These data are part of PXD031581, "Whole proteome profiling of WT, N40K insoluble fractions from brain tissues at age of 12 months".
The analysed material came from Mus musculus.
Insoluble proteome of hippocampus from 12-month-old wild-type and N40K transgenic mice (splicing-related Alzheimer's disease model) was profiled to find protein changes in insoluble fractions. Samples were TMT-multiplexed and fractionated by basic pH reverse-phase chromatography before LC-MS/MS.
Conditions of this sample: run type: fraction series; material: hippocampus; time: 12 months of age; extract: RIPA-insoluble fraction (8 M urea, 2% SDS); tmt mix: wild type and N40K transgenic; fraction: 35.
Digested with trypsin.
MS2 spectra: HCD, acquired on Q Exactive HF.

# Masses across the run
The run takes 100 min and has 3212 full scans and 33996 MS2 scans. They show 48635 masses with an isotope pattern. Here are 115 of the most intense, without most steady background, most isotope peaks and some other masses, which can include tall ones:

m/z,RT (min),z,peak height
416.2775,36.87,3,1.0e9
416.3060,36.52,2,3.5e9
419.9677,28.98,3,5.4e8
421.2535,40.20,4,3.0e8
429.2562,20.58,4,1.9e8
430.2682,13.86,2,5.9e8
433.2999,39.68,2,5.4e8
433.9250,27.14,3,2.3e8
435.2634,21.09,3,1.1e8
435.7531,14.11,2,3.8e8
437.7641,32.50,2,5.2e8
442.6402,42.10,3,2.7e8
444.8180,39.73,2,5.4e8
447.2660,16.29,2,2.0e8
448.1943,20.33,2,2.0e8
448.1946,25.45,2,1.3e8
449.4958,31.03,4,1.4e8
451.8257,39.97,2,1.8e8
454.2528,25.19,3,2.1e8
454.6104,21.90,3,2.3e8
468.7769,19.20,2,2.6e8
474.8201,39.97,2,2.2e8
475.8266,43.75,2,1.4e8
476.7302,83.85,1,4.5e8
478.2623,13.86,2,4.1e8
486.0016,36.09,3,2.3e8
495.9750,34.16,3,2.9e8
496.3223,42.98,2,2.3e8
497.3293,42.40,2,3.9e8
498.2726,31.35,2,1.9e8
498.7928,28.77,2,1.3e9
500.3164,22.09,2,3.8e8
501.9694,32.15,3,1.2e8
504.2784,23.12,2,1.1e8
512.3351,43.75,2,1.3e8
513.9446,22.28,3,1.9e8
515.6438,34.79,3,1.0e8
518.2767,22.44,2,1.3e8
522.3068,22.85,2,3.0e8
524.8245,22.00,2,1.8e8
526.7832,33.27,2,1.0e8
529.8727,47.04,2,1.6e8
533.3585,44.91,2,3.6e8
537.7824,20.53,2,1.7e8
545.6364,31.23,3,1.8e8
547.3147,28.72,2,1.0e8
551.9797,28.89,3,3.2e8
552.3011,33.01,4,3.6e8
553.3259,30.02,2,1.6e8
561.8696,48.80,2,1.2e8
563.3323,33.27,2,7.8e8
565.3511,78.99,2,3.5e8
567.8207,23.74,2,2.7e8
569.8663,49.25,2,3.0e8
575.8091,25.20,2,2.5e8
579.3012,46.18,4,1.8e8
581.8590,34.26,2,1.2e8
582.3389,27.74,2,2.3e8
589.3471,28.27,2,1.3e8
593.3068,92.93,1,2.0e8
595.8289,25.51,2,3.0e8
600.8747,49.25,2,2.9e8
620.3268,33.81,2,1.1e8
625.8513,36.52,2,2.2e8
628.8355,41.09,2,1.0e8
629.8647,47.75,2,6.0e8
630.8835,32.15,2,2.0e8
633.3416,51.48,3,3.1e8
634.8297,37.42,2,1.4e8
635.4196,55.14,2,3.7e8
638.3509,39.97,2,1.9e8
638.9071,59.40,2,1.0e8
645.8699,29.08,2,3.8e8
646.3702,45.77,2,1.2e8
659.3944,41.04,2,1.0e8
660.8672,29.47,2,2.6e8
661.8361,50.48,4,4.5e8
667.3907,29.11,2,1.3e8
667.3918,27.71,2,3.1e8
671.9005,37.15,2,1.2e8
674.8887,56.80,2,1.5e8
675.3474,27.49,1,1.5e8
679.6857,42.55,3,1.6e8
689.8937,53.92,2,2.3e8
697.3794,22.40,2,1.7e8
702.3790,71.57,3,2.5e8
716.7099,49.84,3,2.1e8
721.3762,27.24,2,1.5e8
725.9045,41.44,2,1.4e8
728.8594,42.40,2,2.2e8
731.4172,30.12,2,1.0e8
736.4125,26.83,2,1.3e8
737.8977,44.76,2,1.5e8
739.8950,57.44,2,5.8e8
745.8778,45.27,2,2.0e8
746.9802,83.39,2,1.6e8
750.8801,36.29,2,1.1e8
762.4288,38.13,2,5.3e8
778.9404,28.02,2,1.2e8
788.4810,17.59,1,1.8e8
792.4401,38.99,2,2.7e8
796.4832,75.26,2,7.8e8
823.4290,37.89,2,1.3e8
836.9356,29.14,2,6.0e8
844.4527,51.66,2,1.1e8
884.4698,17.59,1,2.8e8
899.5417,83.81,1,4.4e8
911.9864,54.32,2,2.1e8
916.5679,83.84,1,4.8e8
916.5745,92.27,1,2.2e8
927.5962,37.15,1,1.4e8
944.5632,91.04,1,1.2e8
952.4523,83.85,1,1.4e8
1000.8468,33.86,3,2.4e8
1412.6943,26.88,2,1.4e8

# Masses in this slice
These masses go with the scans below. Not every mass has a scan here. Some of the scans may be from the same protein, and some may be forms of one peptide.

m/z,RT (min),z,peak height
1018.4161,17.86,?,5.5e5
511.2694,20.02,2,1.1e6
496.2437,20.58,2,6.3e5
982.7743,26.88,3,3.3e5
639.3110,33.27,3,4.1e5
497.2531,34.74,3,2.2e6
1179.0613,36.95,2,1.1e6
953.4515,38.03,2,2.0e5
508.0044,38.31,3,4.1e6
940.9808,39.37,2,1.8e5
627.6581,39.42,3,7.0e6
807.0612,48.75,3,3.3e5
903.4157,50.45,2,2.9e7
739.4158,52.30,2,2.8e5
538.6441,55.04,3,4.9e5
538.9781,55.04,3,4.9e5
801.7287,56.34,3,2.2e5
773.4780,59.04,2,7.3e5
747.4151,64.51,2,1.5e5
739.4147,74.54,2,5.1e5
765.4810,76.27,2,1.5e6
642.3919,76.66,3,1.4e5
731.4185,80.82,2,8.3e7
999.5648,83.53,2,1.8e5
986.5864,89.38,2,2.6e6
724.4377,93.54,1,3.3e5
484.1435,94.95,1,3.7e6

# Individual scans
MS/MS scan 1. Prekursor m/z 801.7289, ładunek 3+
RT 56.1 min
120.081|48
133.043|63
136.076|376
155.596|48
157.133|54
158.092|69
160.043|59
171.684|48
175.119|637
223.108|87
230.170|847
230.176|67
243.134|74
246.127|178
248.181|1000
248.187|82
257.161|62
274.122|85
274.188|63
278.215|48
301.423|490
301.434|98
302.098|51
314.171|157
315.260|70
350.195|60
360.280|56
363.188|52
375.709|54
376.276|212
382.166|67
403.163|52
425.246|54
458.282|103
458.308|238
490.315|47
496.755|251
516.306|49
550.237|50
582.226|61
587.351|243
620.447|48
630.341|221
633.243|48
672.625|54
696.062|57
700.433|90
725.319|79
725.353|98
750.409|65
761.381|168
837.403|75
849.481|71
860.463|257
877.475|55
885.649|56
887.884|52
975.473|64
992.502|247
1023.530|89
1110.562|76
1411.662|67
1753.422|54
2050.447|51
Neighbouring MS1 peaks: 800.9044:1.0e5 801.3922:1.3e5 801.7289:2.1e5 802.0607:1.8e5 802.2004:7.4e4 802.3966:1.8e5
Fragment ions:
175.119,y1 +R
274.188,y2 +V
458.308,y4 +AI
587.351,y5 +E
700.433,y6 +L
860.463,y7 +C(cam)
1023.530,y8 +Y
1110.562,y9 +S
877.475,b6
992.502,b7 +D
496.755,b7++
158.092,y1-NH3
257.161,y2-NH3
630.341,b4-NH3
761.381,b5-NH3
975.473,b7-NH3
849.481,a6
302.098,internal DGE
314.171,internal LEA
403.163,internal C(cam)LE
133.043,imm(C(cam))
136.076,imm(Y)
230.170,cleaved tag
Candidate peptides:
* (tmt)-RSSSMVDGENSYC(cam)LEAIVR via the M+1 peak	0.95
Source protein: Unconventional myosin-Vb (Myo5b, P21271)

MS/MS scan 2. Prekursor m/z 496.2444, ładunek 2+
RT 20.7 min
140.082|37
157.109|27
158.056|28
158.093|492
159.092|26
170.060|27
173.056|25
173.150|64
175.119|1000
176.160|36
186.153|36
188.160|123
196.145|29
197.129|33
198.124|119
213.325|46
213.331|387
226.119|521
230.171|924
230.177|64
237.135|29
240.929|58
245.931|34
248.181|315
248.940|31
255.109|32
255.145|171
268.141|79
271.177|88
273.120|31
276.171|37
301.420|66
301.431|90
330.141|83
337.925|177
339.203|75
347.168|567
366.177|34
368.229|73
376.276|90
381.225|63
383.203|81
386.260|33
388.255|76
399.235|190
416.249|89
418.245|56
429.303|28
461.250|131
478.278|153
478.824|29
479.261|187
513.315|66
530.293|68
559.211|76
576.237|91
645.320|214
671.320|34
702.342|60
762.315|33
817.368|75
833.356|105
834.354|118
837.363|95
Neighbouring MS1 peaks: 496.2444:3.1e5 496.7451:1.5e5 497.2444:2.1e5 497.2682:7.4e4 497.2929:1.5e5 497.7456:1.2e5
Fragment ions:
175.119,y1 +R
347.168,y3 +GD
576.237,y6 +GGD
416.249,b1 +(tmt)-W
530.293,b3 +GG
645.320,b4 +D
702.342,b5 +G
817.368,b6 +D
157.109,y1-H2O
158.093,y1-NH3
273.120,y2-NH3
330.141,y3-NH3
559.211,y6-NH3
388.255,a1
159.092,imm(W)
230.171,cleaved tag
Candidate peptides:
* (tmt)-WGGDGDR	0.95
Source protein: Putative RNA-binding protein 15B (Rbm15b, Q6PHZ5)

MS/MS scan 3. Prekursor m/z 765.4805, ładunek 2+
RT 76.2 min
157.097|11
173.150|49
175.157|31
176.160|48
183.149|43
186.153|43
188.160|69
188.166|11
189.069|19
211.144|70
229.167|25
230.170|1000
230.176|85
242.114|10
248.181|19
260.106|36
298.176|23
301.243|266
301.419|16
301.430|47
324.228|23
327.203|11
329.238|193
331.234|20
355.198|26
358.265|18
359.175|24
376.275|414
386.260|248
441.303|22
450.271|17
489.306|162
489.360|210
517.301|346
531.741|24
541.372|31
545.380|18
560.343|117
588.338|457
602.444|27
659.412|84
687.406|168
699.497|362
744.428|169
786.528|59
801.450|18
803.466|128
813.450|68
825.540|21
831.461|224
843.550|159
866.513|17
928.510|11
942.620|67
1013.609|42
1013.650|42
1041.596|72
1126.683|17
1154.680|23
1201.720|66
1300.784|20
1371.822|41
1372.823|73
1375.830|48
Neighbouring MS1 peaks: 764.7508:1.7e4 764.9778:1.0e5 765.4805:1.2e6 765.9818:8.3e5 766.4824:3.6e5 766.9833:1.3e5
Fragment ions:
376.275,y1 +K(tmt)
489.360,y2 +L
602.444,y3 +L
699.497,y4 +P
786.528,y5 +S
843.550,y6 +G
942.620,y7 +V
1013.650,y8 +A
1201.720,y10 +GM
329.238,b1 +(tmt)-V
386.260,b2 +G
517.301,b3 +M
588.338,b4 +A
687.406,b5 +V
744.428,b6 +G
831.461,b7 +S
928.510,b8 +P
1041.596,b9 +L
1154.680,b10 +L
825.540,y6-H2O
1126.683,y9-H2O
813.450,b7-H2O
301.243,a1
358.265,a2
489.306,a3
560.343,a4
659.412,a5
803.466,a7
157.097,internal VG
183.149,internal PL-CO
189.069,internal GM
211.144,internal PL
242.114,internal GSP
260.106,internal GMA
298.176,internal SPL
324.228,internal PLL
355.198,internal GSPL
359.175,internal GMAV
230.170,cleaved tag
Candidate peptides:
* (tmt)-VGMAVGSPLLK(tmt)	0.99
Source protein: Large ribosomal subunit protein mL66 (Mrps18a, Q99N85)

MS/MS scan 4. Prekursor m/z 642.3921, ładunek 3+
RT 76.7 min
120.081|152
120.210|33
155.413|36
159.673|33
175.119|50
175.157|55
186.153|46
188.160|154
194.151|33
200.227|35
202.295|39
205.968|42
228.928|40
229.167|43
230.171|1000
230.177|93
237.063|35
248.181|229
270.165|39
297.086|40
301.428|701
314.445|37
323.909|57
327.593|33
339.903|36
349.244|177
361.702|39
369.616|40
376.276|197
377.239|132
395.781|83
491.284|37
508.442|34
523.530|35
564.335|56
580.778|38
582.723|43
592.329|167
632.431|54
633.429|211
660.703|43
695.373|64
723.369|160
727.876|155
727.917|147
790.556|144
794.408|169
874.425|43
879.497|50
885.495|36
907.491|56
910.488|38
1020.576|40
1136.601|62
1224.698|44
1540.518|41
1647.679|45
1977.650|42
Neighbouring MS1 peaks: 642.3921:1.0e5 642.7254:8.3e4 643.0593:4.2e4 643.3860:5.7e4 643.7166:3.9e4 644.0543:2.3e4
Fragment ions:
376.276,y1 +K(tmt)
790.556,y3 +GK(tmt)
395.781,y3++
377.239,b1 +(tmt)-F
491.284,b2 +N
592.329,b3 +T
723.369,b4 +M
794.408,b5 +A
907.491,b6 +I
1020.576,b7 +I
349.244,a1
564.335,a3
695.373,a4
879.497,a6
120.081,imm(F)
230.171,cleaved tag
Candidate peptides:
* (tmt)-FNTMAIIDGK(tmt)K(tmt)	0.99
Source protein: Phosphatidylinositol 3,4,5-trisphosphate-dependent Rac exchanger 2 protein (Prex2, Q3LAC4)

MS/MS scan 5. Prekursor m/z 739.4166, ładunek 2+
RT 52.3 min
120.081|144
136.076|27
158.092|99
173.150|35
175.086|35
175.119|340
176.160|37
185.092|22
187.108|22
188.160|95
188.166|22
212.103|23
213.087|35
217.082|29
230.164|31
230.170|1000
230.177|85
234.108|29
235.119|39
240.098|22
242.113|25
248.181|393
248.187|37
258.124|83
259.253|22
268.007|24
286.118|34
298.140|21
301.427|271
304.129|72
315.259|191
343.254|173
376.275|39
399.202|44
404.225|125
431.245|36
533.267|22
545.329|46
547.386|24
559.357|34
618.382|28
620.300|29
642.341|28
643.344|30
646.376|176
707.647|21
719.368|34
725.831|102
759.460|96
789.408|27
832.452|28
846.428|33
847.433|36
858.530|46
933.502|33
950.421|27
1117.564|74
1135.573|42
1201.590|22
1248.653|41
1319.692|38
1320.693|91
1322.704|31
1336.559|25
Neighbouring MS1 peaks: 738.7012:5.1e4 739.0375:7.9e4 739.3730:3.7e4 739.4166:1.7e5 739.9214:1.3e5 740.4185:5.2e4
Fragment ions:
175.119,y1 +R
404.225,y3 +QT
533.267,y4 +E
620.300,y5 +S
719.368,y6 +V
832.452,y7 +L
933.502,y8 +T
1135.573,y9 +W(ox)
343.254,b1 +(tmt)-L
545.329,b2 +W(ox)
646.376,b3 +T
759.460,b4 +L
858.530,b5 +V
158.092,y1-NH3
1117.564,y9-H2O
315.259,a1
618.382,a3
230.170,cleaved tag
Candidate peptides:
* (tmt)-LW(ox)TLVSEQTR	0.90
Source protein: Large ribosomal subunit protein uL15 (Rpl27a, P14115)

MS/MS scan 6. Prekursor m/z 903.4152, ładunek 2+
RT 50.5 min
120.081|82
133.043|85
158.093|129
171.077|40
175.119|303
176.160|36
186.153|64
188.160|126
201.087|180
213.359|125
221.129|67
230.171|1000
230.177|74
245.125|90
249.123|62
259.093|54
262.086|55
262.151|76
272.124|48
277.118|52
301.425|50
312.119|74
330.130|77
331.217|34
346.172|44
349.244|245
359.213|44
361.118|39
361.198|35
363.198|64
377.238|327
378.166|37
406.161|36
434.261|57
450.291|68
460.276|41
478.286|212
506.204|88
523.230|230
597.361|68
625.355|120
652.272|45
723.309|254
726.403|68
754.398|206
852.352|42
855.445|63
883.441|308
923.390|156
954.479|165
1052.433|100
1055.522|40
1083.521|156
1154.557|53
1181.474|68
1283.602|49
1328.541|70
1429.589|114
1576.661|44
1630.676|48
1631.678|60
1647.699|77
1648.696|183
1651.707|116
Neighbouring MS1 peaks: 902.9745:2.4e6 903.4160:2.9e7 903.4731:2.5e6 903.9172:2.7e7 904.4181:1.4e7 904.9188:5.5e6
Fragment ions:
175.119,y1 +R
262.151,y2 +S
363.198,y3 +T
523.230,y4 +C(cam)
652.272,y5 +E
723.309,y6 +A
852.352,y7 +E
923.390,y8 +A
1052.433,y9 +E
1181.474,y10 +E
1328.541,y11 +F
1429.589,y12 +T
377.238,b1 +(tmt)-F
478.286,b2 +T
625.355,b3 +F
754.398,b4 +E
883.441,b5 +E
954.479,b6 +A
1083.521,b7 +E
1154.557,b8 +A
1283.602,b9 +E
158.093,y1-NH3
245.125,y2-NH3
346.172,y3-NH3
506.204,y4-NH3
460.276,b2-H2O
349.244,a1
450.291,a2
597.361,a3
726.403,a4
855.445,a5
1055.522,a7
201.087,internal EA
221.129,internal TF-CO
249.123,internal TF
259.093,internal EE
262.086,internal C(cam)T
272.124,internal AEA
277.118,internal FE
312.119,internal EEA-H2O
330.130,internal EEA
361.118,internal AEC(cam)
378.166,internal TFE
406.161,internal FEE
120.081,imm(F)
133.043,imm(C(cam))
230.171,cleaved tag
Candidate peptides:
* (tmt)-FTFEEAEAEC(cam)TSR	0.99
Source protein: Versican core protein (Vcan, Q62059)

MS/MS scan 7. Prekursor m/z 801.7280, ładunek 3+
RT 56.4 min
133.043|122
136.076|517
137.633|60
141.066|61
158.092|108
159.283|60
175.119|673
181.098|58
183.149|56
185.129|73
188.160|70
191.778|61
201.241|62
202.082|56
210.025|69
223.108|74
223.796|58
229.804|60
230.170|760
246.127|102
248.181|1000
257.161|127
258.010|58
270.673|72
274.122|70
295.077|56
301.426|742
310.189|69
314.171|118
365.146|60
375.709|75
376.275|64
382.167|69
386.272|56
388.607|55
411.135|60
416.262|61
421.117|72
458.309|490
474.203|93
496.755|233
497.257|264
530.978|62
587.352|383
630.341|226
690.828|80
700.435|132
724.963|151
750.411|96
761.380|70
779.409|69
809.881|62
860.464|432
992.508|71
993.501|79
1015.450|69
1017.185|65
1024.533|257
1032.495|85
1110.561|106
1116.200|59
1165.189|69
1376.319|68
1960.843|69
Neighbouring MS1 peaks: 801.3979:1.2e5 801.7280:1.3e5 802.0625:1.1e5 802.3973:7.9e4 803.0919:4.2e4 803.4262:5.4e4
Fragment ions:
175.119,y1 +R
458.309,y4 +AIV
587.352,y5 +E
700.435,y6 +L
860.464,y7 +C(cam)
1110.561,y9 +SY
386.272,b1 +(tmt)-R
992.508,b7
496.755,b7++
158.092,y1-NH3
257.161,y2-NH3
630.341,b4-NH3
761.380,b5-NH3
1032.495,b8-NH3
314.171,internal LEA
365.146,internal NSY
411.135,internal SYC(cam)
474.203,internal C(cam)LEA
133.043,imm(C(cam))
136.076,imm(Y)
230.170,cleaved tag
497.257,b7++ 13C
Candidate peptides:
* (tmt)-RSSSMVDGENSYC(cam)LEAIVR via the M+1 peak	0.85
Source protein: Unconventional myosin-Vb (Myo5b, P21271)

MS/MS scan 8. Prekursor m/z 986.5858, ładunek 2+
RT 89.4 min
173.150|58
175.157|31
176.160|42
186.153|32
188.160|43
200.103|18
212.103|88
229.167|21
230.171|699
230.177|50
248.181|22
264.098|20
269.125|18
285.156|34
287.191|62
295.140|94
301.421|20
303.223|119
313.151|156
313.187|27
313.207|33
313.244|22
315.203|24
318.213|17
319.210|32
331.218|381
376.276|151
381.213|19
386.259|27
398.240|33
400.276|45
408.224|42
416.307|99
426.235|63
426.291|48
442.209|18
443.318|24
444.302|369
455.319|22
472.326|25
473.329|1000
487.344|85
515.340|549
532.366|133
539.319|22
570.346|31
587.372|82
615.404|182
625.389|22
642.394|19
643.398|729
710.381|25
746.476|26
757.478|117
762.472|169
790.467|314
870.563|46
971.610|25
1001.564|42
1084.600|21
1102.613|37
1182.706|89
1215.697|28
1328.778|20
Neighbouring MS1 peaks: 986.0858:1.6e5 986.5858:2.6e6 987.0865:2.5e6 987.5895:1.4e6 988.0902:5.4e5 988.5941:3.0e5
Fragment ions:
376.276,y1 +K(tmt)
473.329,y2 +P
587.372,y3 +N
757.478,y5 +LG
870.563,y6 +L
971.610,y7 +T
1182.706,y9 +PN
331.218,b1 +(tmt)-T
444.302,b2 +L
515.340,b3 +A
643.398,b4 +Q
790.467,b5 +F
1001.564,b7 +PN
1102.613,b8 +T
1215.697,b9 +L
1328.778,b10 +L
455.319,y2-H2O
570.346,y3-NH3
426.291,b2-H2O
625.389,b4-H2O
1084.600,b8-H2O
303.223,a1
416.307,a2
487.344,a3
615.404,a4
762.472,a5
200.103,internal AQ
212.103,internal PN
269.125,internal GNP
285.156,internal LGN
295.140,internal PNT-H2O
313.151,internal PNT
313.187,internal LAQ
398.240,internal LLGN
426.235,internal PNTL
539.319,internal PNTLL
230.171,cleaved tag
Candidate peptides:
* (tmt)-TLAQFPNTLLGNPK(tmt)	0.99
Source protein: Potassium voltage-gated channel subfamily A member 1 (Kcna1, P16388)

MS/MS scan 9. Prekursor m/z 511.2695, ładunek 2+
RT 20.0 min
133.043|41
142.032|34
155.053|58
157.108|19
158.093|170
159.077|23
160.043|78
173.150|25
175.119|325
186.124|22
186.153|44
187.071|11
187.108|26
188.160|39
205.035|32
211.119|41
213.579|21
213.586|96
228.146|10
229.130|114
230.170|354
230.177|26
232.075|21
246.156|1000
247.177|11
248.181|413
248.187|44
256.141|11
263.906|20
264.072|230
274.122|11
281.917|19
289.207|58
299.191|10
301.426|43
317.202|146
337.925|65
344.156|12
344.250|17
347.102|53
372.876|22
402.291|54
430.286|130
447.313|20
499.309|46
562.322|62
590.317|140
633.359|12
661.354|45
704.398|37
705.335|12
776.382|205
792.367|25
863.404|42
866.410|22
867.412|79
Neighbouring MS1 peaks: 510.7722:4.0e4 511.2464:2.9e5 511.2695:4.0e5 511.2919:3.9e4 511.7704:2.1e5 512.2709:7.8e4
Fragment ions:
175.119,y1 +R
246.156,y2 +A
705.335,y6
317.202,b1 +(tmt)-S
430.286,b2 +L
590.317,b3 +C(cam)
661.354,b4 +A
776.382,b5 +D
157.108,y1-H2O
158.093,y1-NH3
228.146,y2-H2O
229.130,y2-NH3
344.156,y3-NH3
289.207,a1
402.291,a2
562.322,a3
633.359,a4
159.077,internal AD-CO
187.071,internal AD
232.075,internal C(cam)A
274.122,internal LC(cam)
347.102,internal C(cam)AD
133.043,imm(C(cam))
230.170,cleaved tag
Candidate peptides:
* (tmt)-SLC(cam)ADAR	0.99
Source protein: Myelin proteolipid protein (Plp1, P60202)

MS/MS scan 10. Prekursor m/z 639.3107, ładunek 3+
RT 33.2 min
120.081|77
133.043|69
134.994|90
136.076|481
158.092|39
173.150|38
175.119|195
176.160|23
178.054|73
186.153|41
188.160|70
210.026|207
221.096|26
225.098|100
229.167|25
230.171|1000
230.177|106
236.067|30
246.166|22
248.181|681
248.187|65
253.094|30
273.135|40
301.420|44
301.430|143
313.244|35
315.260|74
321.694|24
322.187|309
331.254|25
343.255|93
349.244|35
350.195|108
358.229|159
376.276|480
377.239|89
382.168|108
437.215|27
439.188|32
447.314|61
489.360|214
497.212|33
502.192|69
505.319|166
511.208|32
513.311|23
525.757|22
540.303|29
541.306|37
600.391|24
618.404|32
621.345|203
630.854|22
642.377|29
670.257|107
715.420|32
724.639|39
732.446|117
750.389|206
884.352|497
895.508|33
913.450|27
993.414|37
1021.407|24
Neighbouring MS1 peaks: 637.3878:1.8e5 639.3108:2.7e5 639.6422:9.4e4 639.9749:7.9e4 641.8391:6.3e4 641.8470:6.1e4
Fragment ions:
376.276,y1 +K(tmt)
505.319,y2 +E
642.377,y3 +H
321.694,y3++
343.255,b1 +(tmt)-I
621.345,b3 +YD
750.389,b4 +E
913.450,b5 +Y
315.260,a1
133.043,imm(C(cam))
136.076,imm(Y)
230.171,cleaved tag
Candidate peptides:
* (tmt)-IYDEYC(cam)SNHEK(tmt)	0.90
Source protein: Phosphatidylinositol 3,4,5-trisphosphate-dependent Rac exchanger 2 protein (Prex2, Q3LAC4)

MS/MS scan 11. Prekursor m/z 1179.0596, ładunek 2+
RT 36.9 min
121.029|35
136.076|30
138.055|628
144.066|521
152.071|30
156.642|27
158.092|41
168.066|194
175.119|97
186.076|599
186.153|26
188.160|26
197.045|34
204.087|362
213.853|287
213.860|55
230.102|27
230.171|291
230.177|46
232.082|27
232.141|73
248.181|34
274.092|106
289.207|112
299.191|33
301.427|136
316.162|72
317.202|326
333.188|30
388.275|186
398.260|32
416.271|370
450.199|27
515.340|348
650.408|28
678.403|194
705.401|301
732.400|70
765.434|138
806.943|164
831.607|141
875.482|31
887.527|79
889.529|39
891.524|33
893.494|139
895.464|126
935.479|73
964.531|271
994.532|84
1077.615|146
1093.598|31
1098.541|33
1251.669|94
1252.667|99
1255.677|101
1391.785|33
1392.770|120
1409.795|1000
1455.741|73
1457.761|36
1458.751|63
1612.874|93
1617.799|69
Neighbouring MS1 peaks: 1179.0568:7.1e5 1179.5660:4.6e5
Fragment ions:
175.119,y1 +R
232.141,y2 +G
333.188,y3 +T
732.400,y7
895.464,y8 +Y
994.532,y9 +V
1093.598,y10 +V
317.202,b1 +(tmt)-S
416.271,b2 +V
515.340,b3 +V
678.403,b4 +Y
765.434,b5 +S
893.494,b6 +Q
964.531,b7 +A
1077.615,b8 +I
158.092,y1-NH3
316.162,y3-NH3
398.260,b2-H2O
875.482,b6-H2O
289.207,a1
388.275,a2
650.408,a4
138.055,HexNAc fragment
144.066,HexNAc fragment
168.066,HexNAc-2H2O
186.076,HexNAc-H2O
204.087,HexNAc
274.092,NeuAc-H2O
705.401,Y0++
806.943,Y1++
1409.795,Y0
1612.874,Y1
450.199,internal YSQA
136.076,imm(Y)
230.171,cleaved tag
Candidate peptides:
* (tmt)-SVVYSQAITGR and O-linked sugar of composition HexNAc1Hex1NeuAc2 (+947.323 Da), position not fixed by the fragments	0.90
Source protein: Versican core protein (Vcan, Q62059)

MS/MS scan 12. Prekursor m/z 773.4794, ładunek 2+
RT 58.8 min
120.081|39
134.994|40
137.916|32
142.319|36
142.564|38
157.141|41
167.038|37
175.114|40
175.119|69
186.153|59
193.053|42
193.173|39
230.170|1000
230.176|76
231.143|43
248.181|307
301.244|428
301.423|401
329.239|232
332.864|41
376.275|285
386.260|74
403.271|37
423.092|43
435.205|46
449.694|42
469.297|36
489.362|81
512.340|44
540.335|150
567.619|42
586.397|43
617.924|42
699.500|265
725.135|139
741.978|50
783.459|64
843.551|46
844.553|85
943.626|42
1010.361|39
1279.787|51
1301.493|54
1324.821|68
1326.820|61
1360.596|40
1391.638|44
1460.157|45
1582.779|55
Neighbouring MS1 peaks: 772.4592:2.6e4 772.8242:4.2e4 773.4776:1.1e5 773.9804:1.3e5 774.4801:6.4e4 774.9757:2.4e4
Compared with scan 3, this peptide measures about 16.00 Da heavier. The peaks in common include that scan's b1, b2, y1, y2, y4 and y6.
Fragment ions:
376.275,y1 +K(tmt)
489.362,y2 +L
699.500,y4 +PL
843.551,y6 +GS
329.239,b1 +(tmt)-V
386.260,b2 +G
469.297,b3-CH4SO
540.335,b4-CH4SO
783.459,b7-CH4SO
301.244,a1
230.170,cleaved tag
Candidate peptides:
* (tmt)-VGM(ox)AVGSPLLK(tmt)	0.99
Source protein: Large ribosomal subunit protein mL66 (Mrps18a, Q99N85)

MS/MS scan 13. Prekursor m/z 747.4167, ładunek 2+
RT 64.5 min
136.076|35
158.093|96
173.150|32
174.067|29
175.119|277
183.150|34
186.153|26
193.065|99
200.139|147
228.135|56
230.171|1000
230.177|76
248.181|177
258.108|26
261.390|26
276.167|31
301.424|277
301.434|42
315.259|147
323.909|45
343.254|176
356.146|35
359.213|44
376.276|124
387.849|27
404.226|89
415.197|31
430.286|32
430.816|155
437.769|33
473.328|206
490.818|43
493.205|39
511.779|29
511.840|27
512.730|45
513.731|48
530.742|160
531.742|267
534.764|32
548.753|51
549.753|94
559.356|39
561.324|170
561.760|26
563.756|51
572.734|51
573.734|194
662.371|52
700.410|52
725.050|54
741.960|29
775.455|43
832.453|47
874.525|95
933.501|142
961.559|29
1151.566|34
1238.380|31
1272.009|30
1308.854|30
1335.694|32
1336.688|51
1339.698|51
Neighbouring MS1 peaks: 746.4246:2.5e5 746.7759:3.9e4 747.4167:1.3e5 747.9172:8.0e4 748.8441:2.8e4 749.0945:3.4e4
Compared with scan 5, this peptide measures about 16.00 Da heavier. The peaks in common include that scan's b1, y1, y3, y7 and y8. Shifted by that mass: that scan's b2 to 561.324, b3 to 662.371, b4 to 775.455, b5 to 874.525, y9 to 1151.566.
Fragment ions:
175.119,y1 +R
276.167,y2 +T
404.226,y3 +Q
832.453,y7
933.501,y8 +T
1151.566,y9 +W(diox)
343.254,b1 +(tmt)-L
561.324,b2 +W(diox)
662.371,b3 +T
775.455,b4 +L
874.525,b5 +V
961.559,b6 +S
158.093,y1-NH3
315.259,a1
230.171,cleaved tag
Candidate peptides:
* (tmt)-LW(diox)TLVSEQTR	0.90
Source protein: Large ribosomal subunit protein uL15 (Rpl27a, P14115)

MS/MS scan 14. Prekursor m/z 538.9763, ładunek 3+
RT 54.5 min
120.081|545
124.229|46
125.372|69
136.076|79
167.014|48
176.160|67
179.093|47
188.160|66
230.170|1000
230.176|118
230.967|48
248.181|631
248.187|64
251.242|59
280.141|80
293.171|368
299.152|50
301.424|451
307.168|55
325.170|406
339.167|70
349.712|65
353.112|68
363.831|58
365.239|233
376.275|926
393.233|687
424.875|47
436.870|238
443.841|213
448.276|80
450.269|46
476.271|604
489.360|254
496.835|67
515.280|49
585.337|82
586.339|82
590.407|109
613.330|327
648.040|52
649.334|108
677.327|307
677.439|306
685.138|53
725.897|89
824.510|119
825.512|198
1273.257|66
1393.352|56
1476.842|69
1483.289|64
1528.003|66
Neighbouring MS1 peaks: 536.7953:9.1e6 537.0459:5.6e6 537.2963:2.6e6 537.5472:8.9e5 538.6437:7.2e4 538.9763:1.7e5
Fragment ions:
376.275,y1 +K(tmt)
489.360,y2 +I
590.407,y3 +T
677.439,y4 +S
824.510,y5 +F
393.233,b1 +(tmt)-Y
677.327,b3 +M(ox)H
339.167,b3++
476.271,b2-CH4SO
613.330,b3-CH4SO
365.239,a1
649.334,a3
120.081,imm(F)
136.076,imm(Y)
230.170,cleaved tag
825.512,y5 13C
Candidate peptides:
* (tmt)-YM(ox)HLFSTIK(tmt) via the M+1 peak	0.90
* (tmt)-YMH(ox)LFSTIK(tmt) via the M+1 peak	0.05
The fragments leave the site open.
Source protein: Ciliary neurotrophic factor receptor subunit alpha (Cntfr, O88507)

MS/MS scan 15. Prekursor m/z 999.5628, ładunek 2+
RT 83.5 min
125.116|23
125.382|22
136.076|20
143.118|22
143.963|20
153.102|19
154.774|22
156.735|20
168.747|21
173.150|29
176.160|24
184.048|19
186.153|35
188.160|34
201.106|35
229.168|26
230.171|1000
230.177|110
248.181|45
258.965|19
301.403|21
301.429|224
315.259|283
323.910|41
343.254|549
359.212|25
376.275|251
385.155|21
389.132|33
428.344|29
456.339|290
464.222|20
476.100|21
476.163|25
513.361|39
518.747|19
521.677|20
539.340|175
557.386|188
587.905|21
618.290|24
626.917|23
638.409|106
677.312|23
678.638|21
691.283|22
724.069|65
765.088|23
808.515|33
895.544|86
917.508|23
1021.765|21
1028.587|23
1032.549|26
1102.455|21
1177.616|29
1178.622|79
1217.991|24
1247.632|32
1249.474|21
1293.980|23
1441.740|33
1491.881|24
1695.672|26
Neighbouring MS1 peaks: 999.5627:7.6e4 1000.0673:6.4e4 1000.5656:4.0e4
Fragment ions:
376.275,y1 +K(tmt)
539.340,y2 +Y
638.409,y3 +V
808.515,y5 +GI
895.544,y6 +S
1441.740,y11
343.254,b1 +(tmt)-I
456.339,b2 +I
557.386,b3 +T
1032.549,b7
1247.632,b10 +ASG
315.259,a1
428.344,a2
389.132,internal PMC(cam)
476.163,internal PMC(cam)S
136.076,imm(Y)
230.171,cleaved tag
Candidate peptides:
* (tmt)-IITPMC(cam)SASGIVYK(tmt)	0.99
Source protein: NFX1-type zinc finger-containing protein 1 (Znfx1, Q8R151)

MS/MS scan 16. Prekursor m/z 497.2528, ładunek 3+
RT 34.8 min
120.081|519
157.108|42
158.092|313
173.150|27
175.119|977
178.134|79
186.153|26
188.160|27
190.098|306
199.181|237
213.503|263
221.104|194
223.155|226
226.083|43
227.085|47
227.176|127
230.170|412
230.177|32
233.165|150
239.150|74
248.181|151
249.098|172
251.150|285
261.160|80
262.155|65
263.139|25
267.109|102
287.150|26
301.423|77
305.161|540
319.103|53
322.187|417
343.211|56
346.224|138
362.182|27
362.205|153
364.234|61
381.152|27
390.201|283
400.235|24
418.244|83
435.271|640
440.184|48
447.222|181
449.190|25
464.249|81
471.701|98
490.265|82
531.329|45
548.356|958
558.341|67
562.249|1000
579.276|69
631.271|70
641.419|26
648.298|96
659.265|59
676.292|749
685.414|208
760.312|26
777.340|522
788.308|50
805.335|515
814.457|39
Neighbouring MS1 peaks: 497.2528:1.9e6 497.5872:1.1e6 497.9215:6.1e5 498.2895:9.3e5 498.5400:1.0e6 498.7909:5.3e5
Fragment ions:
175.119,y1 +R
322.187,y2 +F
435.271,y3 +I
548.356,y4 +L
685.414,y5 +H
343.211,y5++
814.457,y6 +E
390.201,b1 +(tmt)-C(cam)
447.222,b2 +G
562.249,b3 +D
676.292,b4 +N
805.335,b5 +E
471.701,b6++ +H
157.108,y1-H2O
158.092,y1-NH3
305.161,y2-NH3
418.244,y3-NH3
531.329,y4-NH3
659.265,b4-NH3
788.308,b5-NH3
362.205,a1
648.298,a4
777.340,a5
199.181,internal LI-CO
223.155,internal HL-CO
227.176,internal LI
233.165,internal IF-CO
249.098,internal EH-H2O
251.150,internal HL
261.160,internal IF
267.109,internal EH
364.234,internal HLI
381.152,internal NEH
120.081,imm(F)
230.170,cleaved tag
Candidate peptides:
* (tmt)-C(cam)GDNEHLIFR	0.99
Source protein: Disabled homolog 2-interacting protein (Dab2ip, Q3UHC7)

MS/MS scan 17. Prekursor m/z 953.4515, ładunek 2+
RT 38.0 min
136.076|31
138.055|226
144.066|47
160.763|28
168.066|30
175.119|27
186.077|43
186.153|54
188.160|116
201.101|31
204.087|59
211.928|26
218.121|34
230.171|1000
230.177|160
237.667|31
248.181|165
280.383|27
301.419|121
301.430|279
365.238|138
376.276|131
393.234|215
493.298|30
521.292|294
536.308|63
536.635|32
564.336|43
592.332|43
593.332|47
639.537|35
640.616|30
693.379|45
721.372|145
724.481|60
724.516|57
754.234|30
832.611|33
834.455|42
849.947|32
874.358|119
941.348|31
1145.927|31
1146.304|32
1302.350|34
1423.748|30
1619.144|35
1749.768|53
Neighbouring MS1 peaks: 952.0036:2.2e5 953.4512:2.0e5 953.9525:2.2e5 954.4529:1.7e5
Fragment ions:
376.276,y1 +K(tmt)
536.308,y2 +C(cam)
393.234,b1 +(tmt)-Y
521.292,b2 +Q
592.332,b3 +A
721.372,b4 +E
834.455,b5 +L
365.238,a1
493.298,a2
564.336,a3
693.379,a4
136.076,imm(Y)
230.171,cleaved tag
Candidate peptides:
* (tmt)-YQAELESC(cam)C(cam)C(cam)K(tmt)	0.99
Source protein: Mitochondrial potassium channel ATP-binding subunit (Abcb8, Q9CXJ4)

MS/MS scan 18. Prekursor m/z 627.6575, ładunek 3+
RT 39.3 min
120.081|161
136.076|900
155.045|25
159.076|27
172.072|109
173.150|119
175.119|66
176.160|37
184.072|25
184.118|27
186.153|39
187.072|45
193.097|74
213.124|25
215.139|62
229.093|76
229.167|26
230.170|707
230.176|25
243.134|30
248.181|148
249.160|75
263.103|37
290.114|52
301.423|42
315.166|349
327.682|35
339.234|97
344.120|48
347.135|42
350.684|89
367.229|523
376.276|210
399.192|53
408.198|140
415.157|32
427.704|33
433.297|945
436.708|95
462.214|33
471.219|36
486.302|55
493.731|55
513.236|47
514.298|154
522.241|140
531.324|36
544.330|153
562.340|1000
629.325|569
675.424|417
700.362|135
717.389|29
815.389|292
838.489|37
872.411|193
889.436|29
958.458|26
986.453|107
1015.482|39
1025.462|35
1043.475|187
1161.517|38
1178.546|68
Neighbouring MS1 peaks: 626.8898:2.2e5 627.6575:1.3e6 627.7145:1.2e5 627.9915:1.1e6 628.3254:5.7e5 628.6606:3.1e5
Fragment ions:
376.276,y1 +K(tmt)
433.297,y2 +G
562.340,y3 +E
675.424,y4 +I
838.489,y5 +Y
367.229,b1 +(tmt)-H
184.118,b1++
514.298,b2 +F
629.325,b3 +D
315.166,b3++
700.362,b4 +A
350.684,b4++
815.389,b5 +D
408.198,b5++
872.411,b6 +G
436.708,b6++
986.453,b7 +N
493.731,b7++
1043.475,b8 +G
522.241,b8++
544.330,y3-H2O
399.192,b5-H2O++
427.704,b6-H2O++
1025.462,b8-H2O
513.236,b8-H2O++
339.234,a1
486.302,a2
958.458,a7
1015.482,a8
159.076,internal DA-CO
172.072,internal GN
187.072,internal DA
215.139,internal IE-CO
229.093,internal GNG
243.134,internal IE
263.103,internal FD
344.120,internal DGNG
120.081,imm(F)
136.076,imm(Y)
230.170,cleaved tag
Candidate peptides:
* (tmt)-HFDADGNGYIEGK(tmt)	0.99
Source protein: Calretinin (Calb2, Q08331)

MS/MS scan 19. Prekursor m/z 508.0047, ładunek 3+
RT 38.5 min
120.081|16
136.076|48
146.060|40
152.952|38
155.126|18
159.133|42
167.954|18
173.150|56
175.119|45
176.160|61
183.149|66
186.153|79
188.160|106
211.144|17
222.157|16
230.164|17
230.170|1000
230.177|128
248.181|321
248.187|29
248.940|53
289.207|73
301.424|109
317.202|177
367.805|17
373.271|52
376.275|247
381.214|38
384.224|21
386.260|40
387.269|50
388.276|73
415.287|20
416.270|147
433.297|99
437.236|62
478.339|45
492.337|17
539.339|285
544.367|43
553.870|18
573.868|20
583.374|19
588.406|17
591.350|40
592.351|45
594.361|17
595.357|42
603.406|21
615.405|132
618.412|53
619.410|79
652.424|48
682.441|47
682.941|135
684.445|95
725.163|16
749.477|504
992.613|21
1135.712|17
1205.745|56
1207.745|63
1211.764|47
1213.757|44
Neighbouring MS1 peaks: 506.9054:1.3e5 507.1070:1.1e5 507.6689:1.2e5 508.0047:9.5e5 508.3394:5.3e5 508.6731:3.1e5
Fragment ions:
376.275,y1 +K(tmt)
539.339,y2 +Y
652.424,y3 +I
749.477,y4 +P
553.870,y5++ +K(tmt)
603.406,y6++ +V
317.202,b1 +(tmt)-S
416.270,b2 +V
387.269,b3++ +K(tmt)
492.337,b5++ +PI
573.868,b6++ +Y
289.207,a1
388.276,a2
136.076,imm(Y)
230.170,cleaved tag
Candidate peptides:
* (tmt)-SVK(tmt)PIYK(tmt)	0.99
Source protein: Large ribosomal subunit protein mL66 (Mrps18a, Q99N85)

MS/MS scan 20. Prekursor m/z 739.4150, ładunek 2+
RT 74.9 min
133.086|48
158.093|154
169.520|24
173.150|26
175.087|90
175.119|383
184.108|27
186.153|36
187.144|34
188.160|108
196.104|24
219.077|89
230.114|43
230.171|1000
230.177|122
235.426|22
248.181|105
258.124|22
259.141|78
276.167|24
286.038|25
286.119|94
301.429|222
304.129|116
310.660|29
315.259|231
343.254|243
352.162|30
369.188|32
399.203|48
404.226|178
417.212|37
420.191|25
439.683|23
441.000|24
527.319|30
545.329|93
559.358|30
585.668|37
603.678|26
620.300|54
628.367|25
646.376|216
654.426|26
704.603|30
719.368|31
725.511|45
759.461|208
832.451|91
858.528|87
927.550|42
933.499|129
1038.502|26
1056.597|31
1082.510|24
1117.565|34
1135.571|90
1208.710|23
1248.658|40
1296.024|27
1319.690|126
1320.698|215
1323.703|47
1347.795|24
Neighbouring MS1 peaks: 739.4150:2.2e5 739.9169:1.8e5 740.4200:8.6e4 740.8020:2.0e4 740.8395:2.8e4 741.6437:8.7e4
Same precursor as scan 5, but 23 min later. Shared peaks include scan 5's b5, y1, y3, y5, y6, y7, y8 and y9.
Fragment ions:
175.119,y1 +R
276.167,y2 +T
404.226,y3 +Q
620.300,y5 +SE
719.368,y6 +V
832.451,y7 +L
933.499,y8 +T
1135.571,y9 +W(ox)
343.254,b1 +(tmt)-L
545.329,b2 +W(ox)
646.376,b3 +T
759.461,b4 +L
858.528,b5 +V
158.093,y1-NH3
259.141,y2-NH3
1117.565,y9-H2O
527.319,b2-H2O
628.367,b3-H2O
927.550,b6-H2O
1056.597,b7-H2O
315.259,a1
230.114,internal QT
286.119,internal W(ox)T-H2O
304.129,internal W(ox)T
399.203,internal W(ox)TL-H2O
417.212,internal W(ox)TL
230.171,cleaved tag
Candidate peptides:
* (tmt)-LW(ox)TLVSEQTR	0.90
Source protein: Large ribosomal subunit protein uL15 (Rpl27a, P14115)

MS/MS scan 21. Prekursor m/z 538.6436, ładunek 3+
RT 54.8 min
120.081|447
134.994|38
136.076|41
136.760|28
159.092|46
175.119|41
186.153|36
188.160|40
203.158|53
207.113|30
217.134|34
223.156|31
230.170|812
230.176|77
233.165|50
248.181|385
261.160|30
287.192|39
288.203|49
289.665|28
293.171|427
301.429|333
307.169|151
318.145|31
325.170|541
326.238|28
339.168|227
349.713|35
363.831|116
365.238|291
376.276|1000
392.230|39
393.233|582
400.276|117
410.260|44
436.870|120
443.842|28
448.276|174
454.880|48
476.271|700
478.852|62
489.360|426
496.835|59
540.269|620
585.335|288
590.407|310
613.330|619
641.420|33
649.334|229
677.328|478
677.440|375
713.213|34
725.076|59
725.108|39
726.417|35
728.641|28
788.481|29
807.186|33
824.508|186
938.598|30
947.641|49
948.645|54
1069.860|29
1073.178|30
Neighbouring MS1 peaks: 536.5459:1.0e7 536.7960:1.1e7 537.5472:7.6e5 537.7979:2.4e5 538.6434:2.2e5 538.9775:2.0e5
Fragment ions:
376.276,y1 +K(tmt)
489.360,y2 +I
590.407,y3 +T
677.440,y4 +S
824.508,y5 +F
393.233,b1 +(tmt)-Y
540.269,b2 +M(ox)
677.328,b3 +H
339.168,b3++
287.192,y3-NH3++
476.271,b2-CH4SO
613.330,b3-CH4SO
726.417,b4-CH4SO
365.238,a1
649.334,a3
233.165,internal LF-CO
261.160,internal LF
120.081,imm(F)
136.076,imm(Y)
230.170,cleaved tag
Candidate peptides:
* (tmt)-YM(ox)HLFSTIK(tmt)	0.99
Source protein: Ciliary neurotrophic factor receptor subunit alpha (Cntfr, O88507)

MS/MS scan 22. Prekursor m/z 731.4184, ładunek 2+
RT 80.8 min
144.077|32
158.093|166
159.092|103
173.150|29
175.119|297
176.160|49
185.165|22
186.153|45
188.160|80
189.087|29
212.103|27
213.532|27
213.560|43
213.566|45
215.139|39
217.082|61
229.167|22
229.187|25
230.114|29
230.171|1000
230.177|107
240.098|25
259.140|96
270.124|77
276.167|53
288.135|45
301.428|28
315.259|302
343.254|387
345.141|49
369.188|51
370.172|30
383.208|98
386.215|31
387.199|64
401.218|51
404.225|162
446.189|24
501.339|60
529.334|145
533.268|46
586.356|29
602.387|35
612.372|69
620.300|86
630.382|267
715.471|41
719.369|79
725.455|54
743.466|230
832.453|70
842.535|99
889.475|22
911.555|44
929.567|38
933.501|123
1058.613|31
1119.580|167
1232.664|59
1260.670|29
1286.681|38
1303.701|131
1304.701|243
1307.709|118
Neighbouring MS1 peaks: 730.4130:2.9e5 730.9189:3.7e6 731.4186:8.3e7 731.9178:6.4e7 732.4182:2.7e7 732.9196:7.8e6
Relative to scan 20, this peptide measures about 15.99 Da lighter. Recurring here: that scan's b1, y1, y2, y3, y5, y6, y7 and y8. Shifted by that mass: scan 20's b2 to 529.334, b3 to 630.382, b4 to 743.466, b5 to 842.535, y9 to 1119.580.
Fragment ions:
175.119,y1 +R
276.167,y2 +T
404.225,y3 +Q
533.268,y4 +E
620.300,y5 +S
719.369,y6 +V
832.453,y7 +L
933.501,y8 +T
1119.580,y9 +W
343.254,b1 +(tmt)-L
529.334,b2 +W
630.382,b3 +T
743.466,b4 +L
842.535,b5 +V
929.567,b6 +S
1058.613,b7 +E
158.093,y1-NH3
259.140,y2-NH3
386.215,y3-H2O
387.199,y3-NH3
612.372,b3-H2O
725.455,b4-H2O
911.555,b6-H2O
315.259,a1
501.339,a2
602.387,a3
715.471,a4
189.087,internal SE-CO
212.103,internal QT-H2O
215.139,internal TL
217.082,internal SE
230.114,internal QT
270.124,internal WT-H2O
288.135,internal WT
345.141,internal SEQ
383.208,internal WTL-H2O
401.218,internal WTL
446.189,internal SEQT
159.092,imm(W)
230.171,cleaved tag
Candidate peptides:
* (tmt)-LWTLVSEQTR	0.99
Source protein: Large ribosomal subunit protein uL15 (Rpl27a, P14115)

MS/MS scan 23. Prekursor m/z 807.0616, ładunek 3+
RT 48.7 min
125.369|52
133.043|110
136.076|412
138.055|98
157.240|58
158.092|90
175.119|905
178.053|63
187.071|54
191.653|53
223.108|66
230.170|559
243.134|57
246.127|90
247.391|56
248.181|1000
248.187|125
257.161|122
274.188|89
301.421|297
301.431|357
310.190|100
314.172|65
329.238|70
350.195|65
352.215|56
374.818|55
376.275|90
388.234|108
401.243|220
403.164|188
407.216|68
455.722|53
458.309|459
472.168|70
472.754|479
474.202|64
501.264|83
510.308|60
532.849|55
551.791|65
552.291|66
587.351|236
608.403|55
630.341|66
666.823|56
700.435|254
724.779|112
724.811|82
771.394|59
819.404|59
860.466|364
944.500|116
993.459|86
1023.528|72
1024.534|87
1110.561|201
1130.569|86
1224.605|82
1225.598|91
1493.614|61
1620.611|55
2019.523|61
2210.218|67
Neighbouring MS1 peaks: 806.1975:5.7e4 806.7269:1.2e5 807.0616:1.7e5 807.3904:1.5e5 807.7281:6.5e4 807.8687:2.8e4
Fragment ions:
175.119,y1 +R
274.188,y2 +V
458.309,y4 +AI
587.351,y5 +E
700.435,y6 +L
860.466,y7 +C(cam)
1023.528,y8 +Y
1110.561,y9 +S
1224.605,y10 +N
158.092,y1-NH3
257.161,y2-NH3
630.341,b4-NH3
944.500,b7-CH4SO
1130.569,b9-CH4SO
314.172,internal LEA
403.164,internal C(cam)LE
474.202,internal C(cam)LEA
133.043,imm(C(cam))
136.076,imm(Y)
230.170,cleaved tag
1024.534,y8 13C
1225.598,y10 13C
Candidate peptides:
* (tmt)-RSSSM(ox)VDGENSYC(cam)LEAIVR via the M+1 peak	0.98
Source protein: Unconventional myosin-Vb (Myo5b, P21271)

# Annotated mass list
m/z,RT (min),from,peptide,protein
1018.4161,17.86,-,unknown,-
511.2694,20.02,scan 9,(tmt)-SLC(cam)ADAR,Plp1
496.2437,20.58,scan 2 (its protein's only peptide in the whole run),(tmt)-WGGDGDR,Rbm15b (rests on one peptide)
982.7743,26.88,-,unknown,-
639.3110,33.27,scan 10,(tmt)-IYDEYC(cam)SNHEK(tmt),Prex2
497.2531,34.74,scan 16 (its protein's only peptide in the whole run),(tmt)-C(cam)GDNEHLIFR,Dab2ip (rests on one peptide)
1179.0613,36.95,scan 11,(tmt)-SVVYSQAITGR with O-linked sugar of composition HexNAc1Hex1NeuAc2 (+947.323 Da) (unlocalised),Vcan
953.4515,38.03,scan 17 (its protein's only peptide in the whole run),(tmt)-YQAELESC(cam)C(cam)C(cam)K(tmt),Abcb8 (rests on one peptide)
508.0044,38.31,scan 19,(tmt)-SVK(tmt)PIYK(tmt),Mrps18a
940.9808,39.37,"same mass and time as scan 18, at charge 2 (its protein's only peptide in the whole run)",(tmt)-HFDADGNGYIEGK(tmt),Calb2 (rests on one peptide)
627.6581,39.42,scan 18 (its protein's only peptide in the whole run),(tmt)-HFDADGNGYIEGK(tmt),Calb2 (rests on one peptide)
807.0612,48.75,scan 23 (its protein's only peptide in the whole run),(tmt)-RSSSM(ox)VDGENSYC(cam)LEAIVR via the M+1 peak,Myo5b (rests on one peptide)
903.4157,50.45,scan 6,(tmt)-FTFEEAEAEC(cam)TSR,Vcan
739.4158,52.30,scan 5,(tmt)-LW(ox)TLVSEQTR,Rpl27a
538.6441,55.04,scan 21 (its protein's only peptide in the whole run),(tmt)-YM(ox)HLFSTIK(tmt),Cntfr (rests on one peptide)
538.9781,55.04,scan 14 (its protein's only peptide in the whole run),(tmt)-YM(ox)HLFSTIK(tmt) via the M+1 peak (site uncertain),Cntfr (rests on one peptide)
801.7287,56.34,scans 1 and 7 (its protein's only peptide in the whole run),(tmt)-RSSSMVDGENSYC(cam)LEAIVR via the M+1 peak,Myo5b (rests on one peptide)
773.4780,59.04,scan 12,(tmt)-VGM(ox)AVGSPLLK(tmt),Mrps18a
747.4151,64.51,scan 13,(tmt)-LW(diox)TLVSEQTR,Rpl27a
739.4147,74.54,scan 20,(tmt)-LW(ox)TLVSEQTR,Rpl27a
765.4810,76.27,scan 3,(tmt)-VGMAVGSPLLK(tmt),Mrps18a
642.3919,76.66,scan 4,(tmt)-FNTMAIIDGK(tmt)K(tmt),Prex2
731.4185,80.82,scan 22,(tmt)-LWTLVSEQTR,Rpl27a
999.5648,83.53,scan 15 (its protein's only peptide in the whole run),(tmt)-IITPMC(cam)SASGIVYK(tmt),Znfx1 (rests on one peptide)
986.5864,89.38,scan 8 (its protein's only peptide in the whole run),(tmt)-TLAQFPNTLLGNPK(tmt),Kcna1 (rests on one peptide)
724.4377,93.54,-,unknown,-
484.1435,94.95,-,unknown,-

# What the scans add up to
- Scans 3, 12 and 19: 2 peptides of Large ribosomal subunit protein mL66 (Mrps18a, Q99N85). These scans cover residues 158-164 and 172-182 of its 196 residues.
- Scans 4 and 10: 2 peptides of Phosphatidylinositol 3,4,5-trisphosphate-dependent Rac exchanger 2 protein (Prex2, Q3LAC4). These scans cover residues 110-120 and 787-797 of its 1598 residues.
- Scans 6 and 11: 2 peptides of Versican core protein (Vcan, Q62059). These scans cover residues 261-273 and 412-422 of its 3357 residues.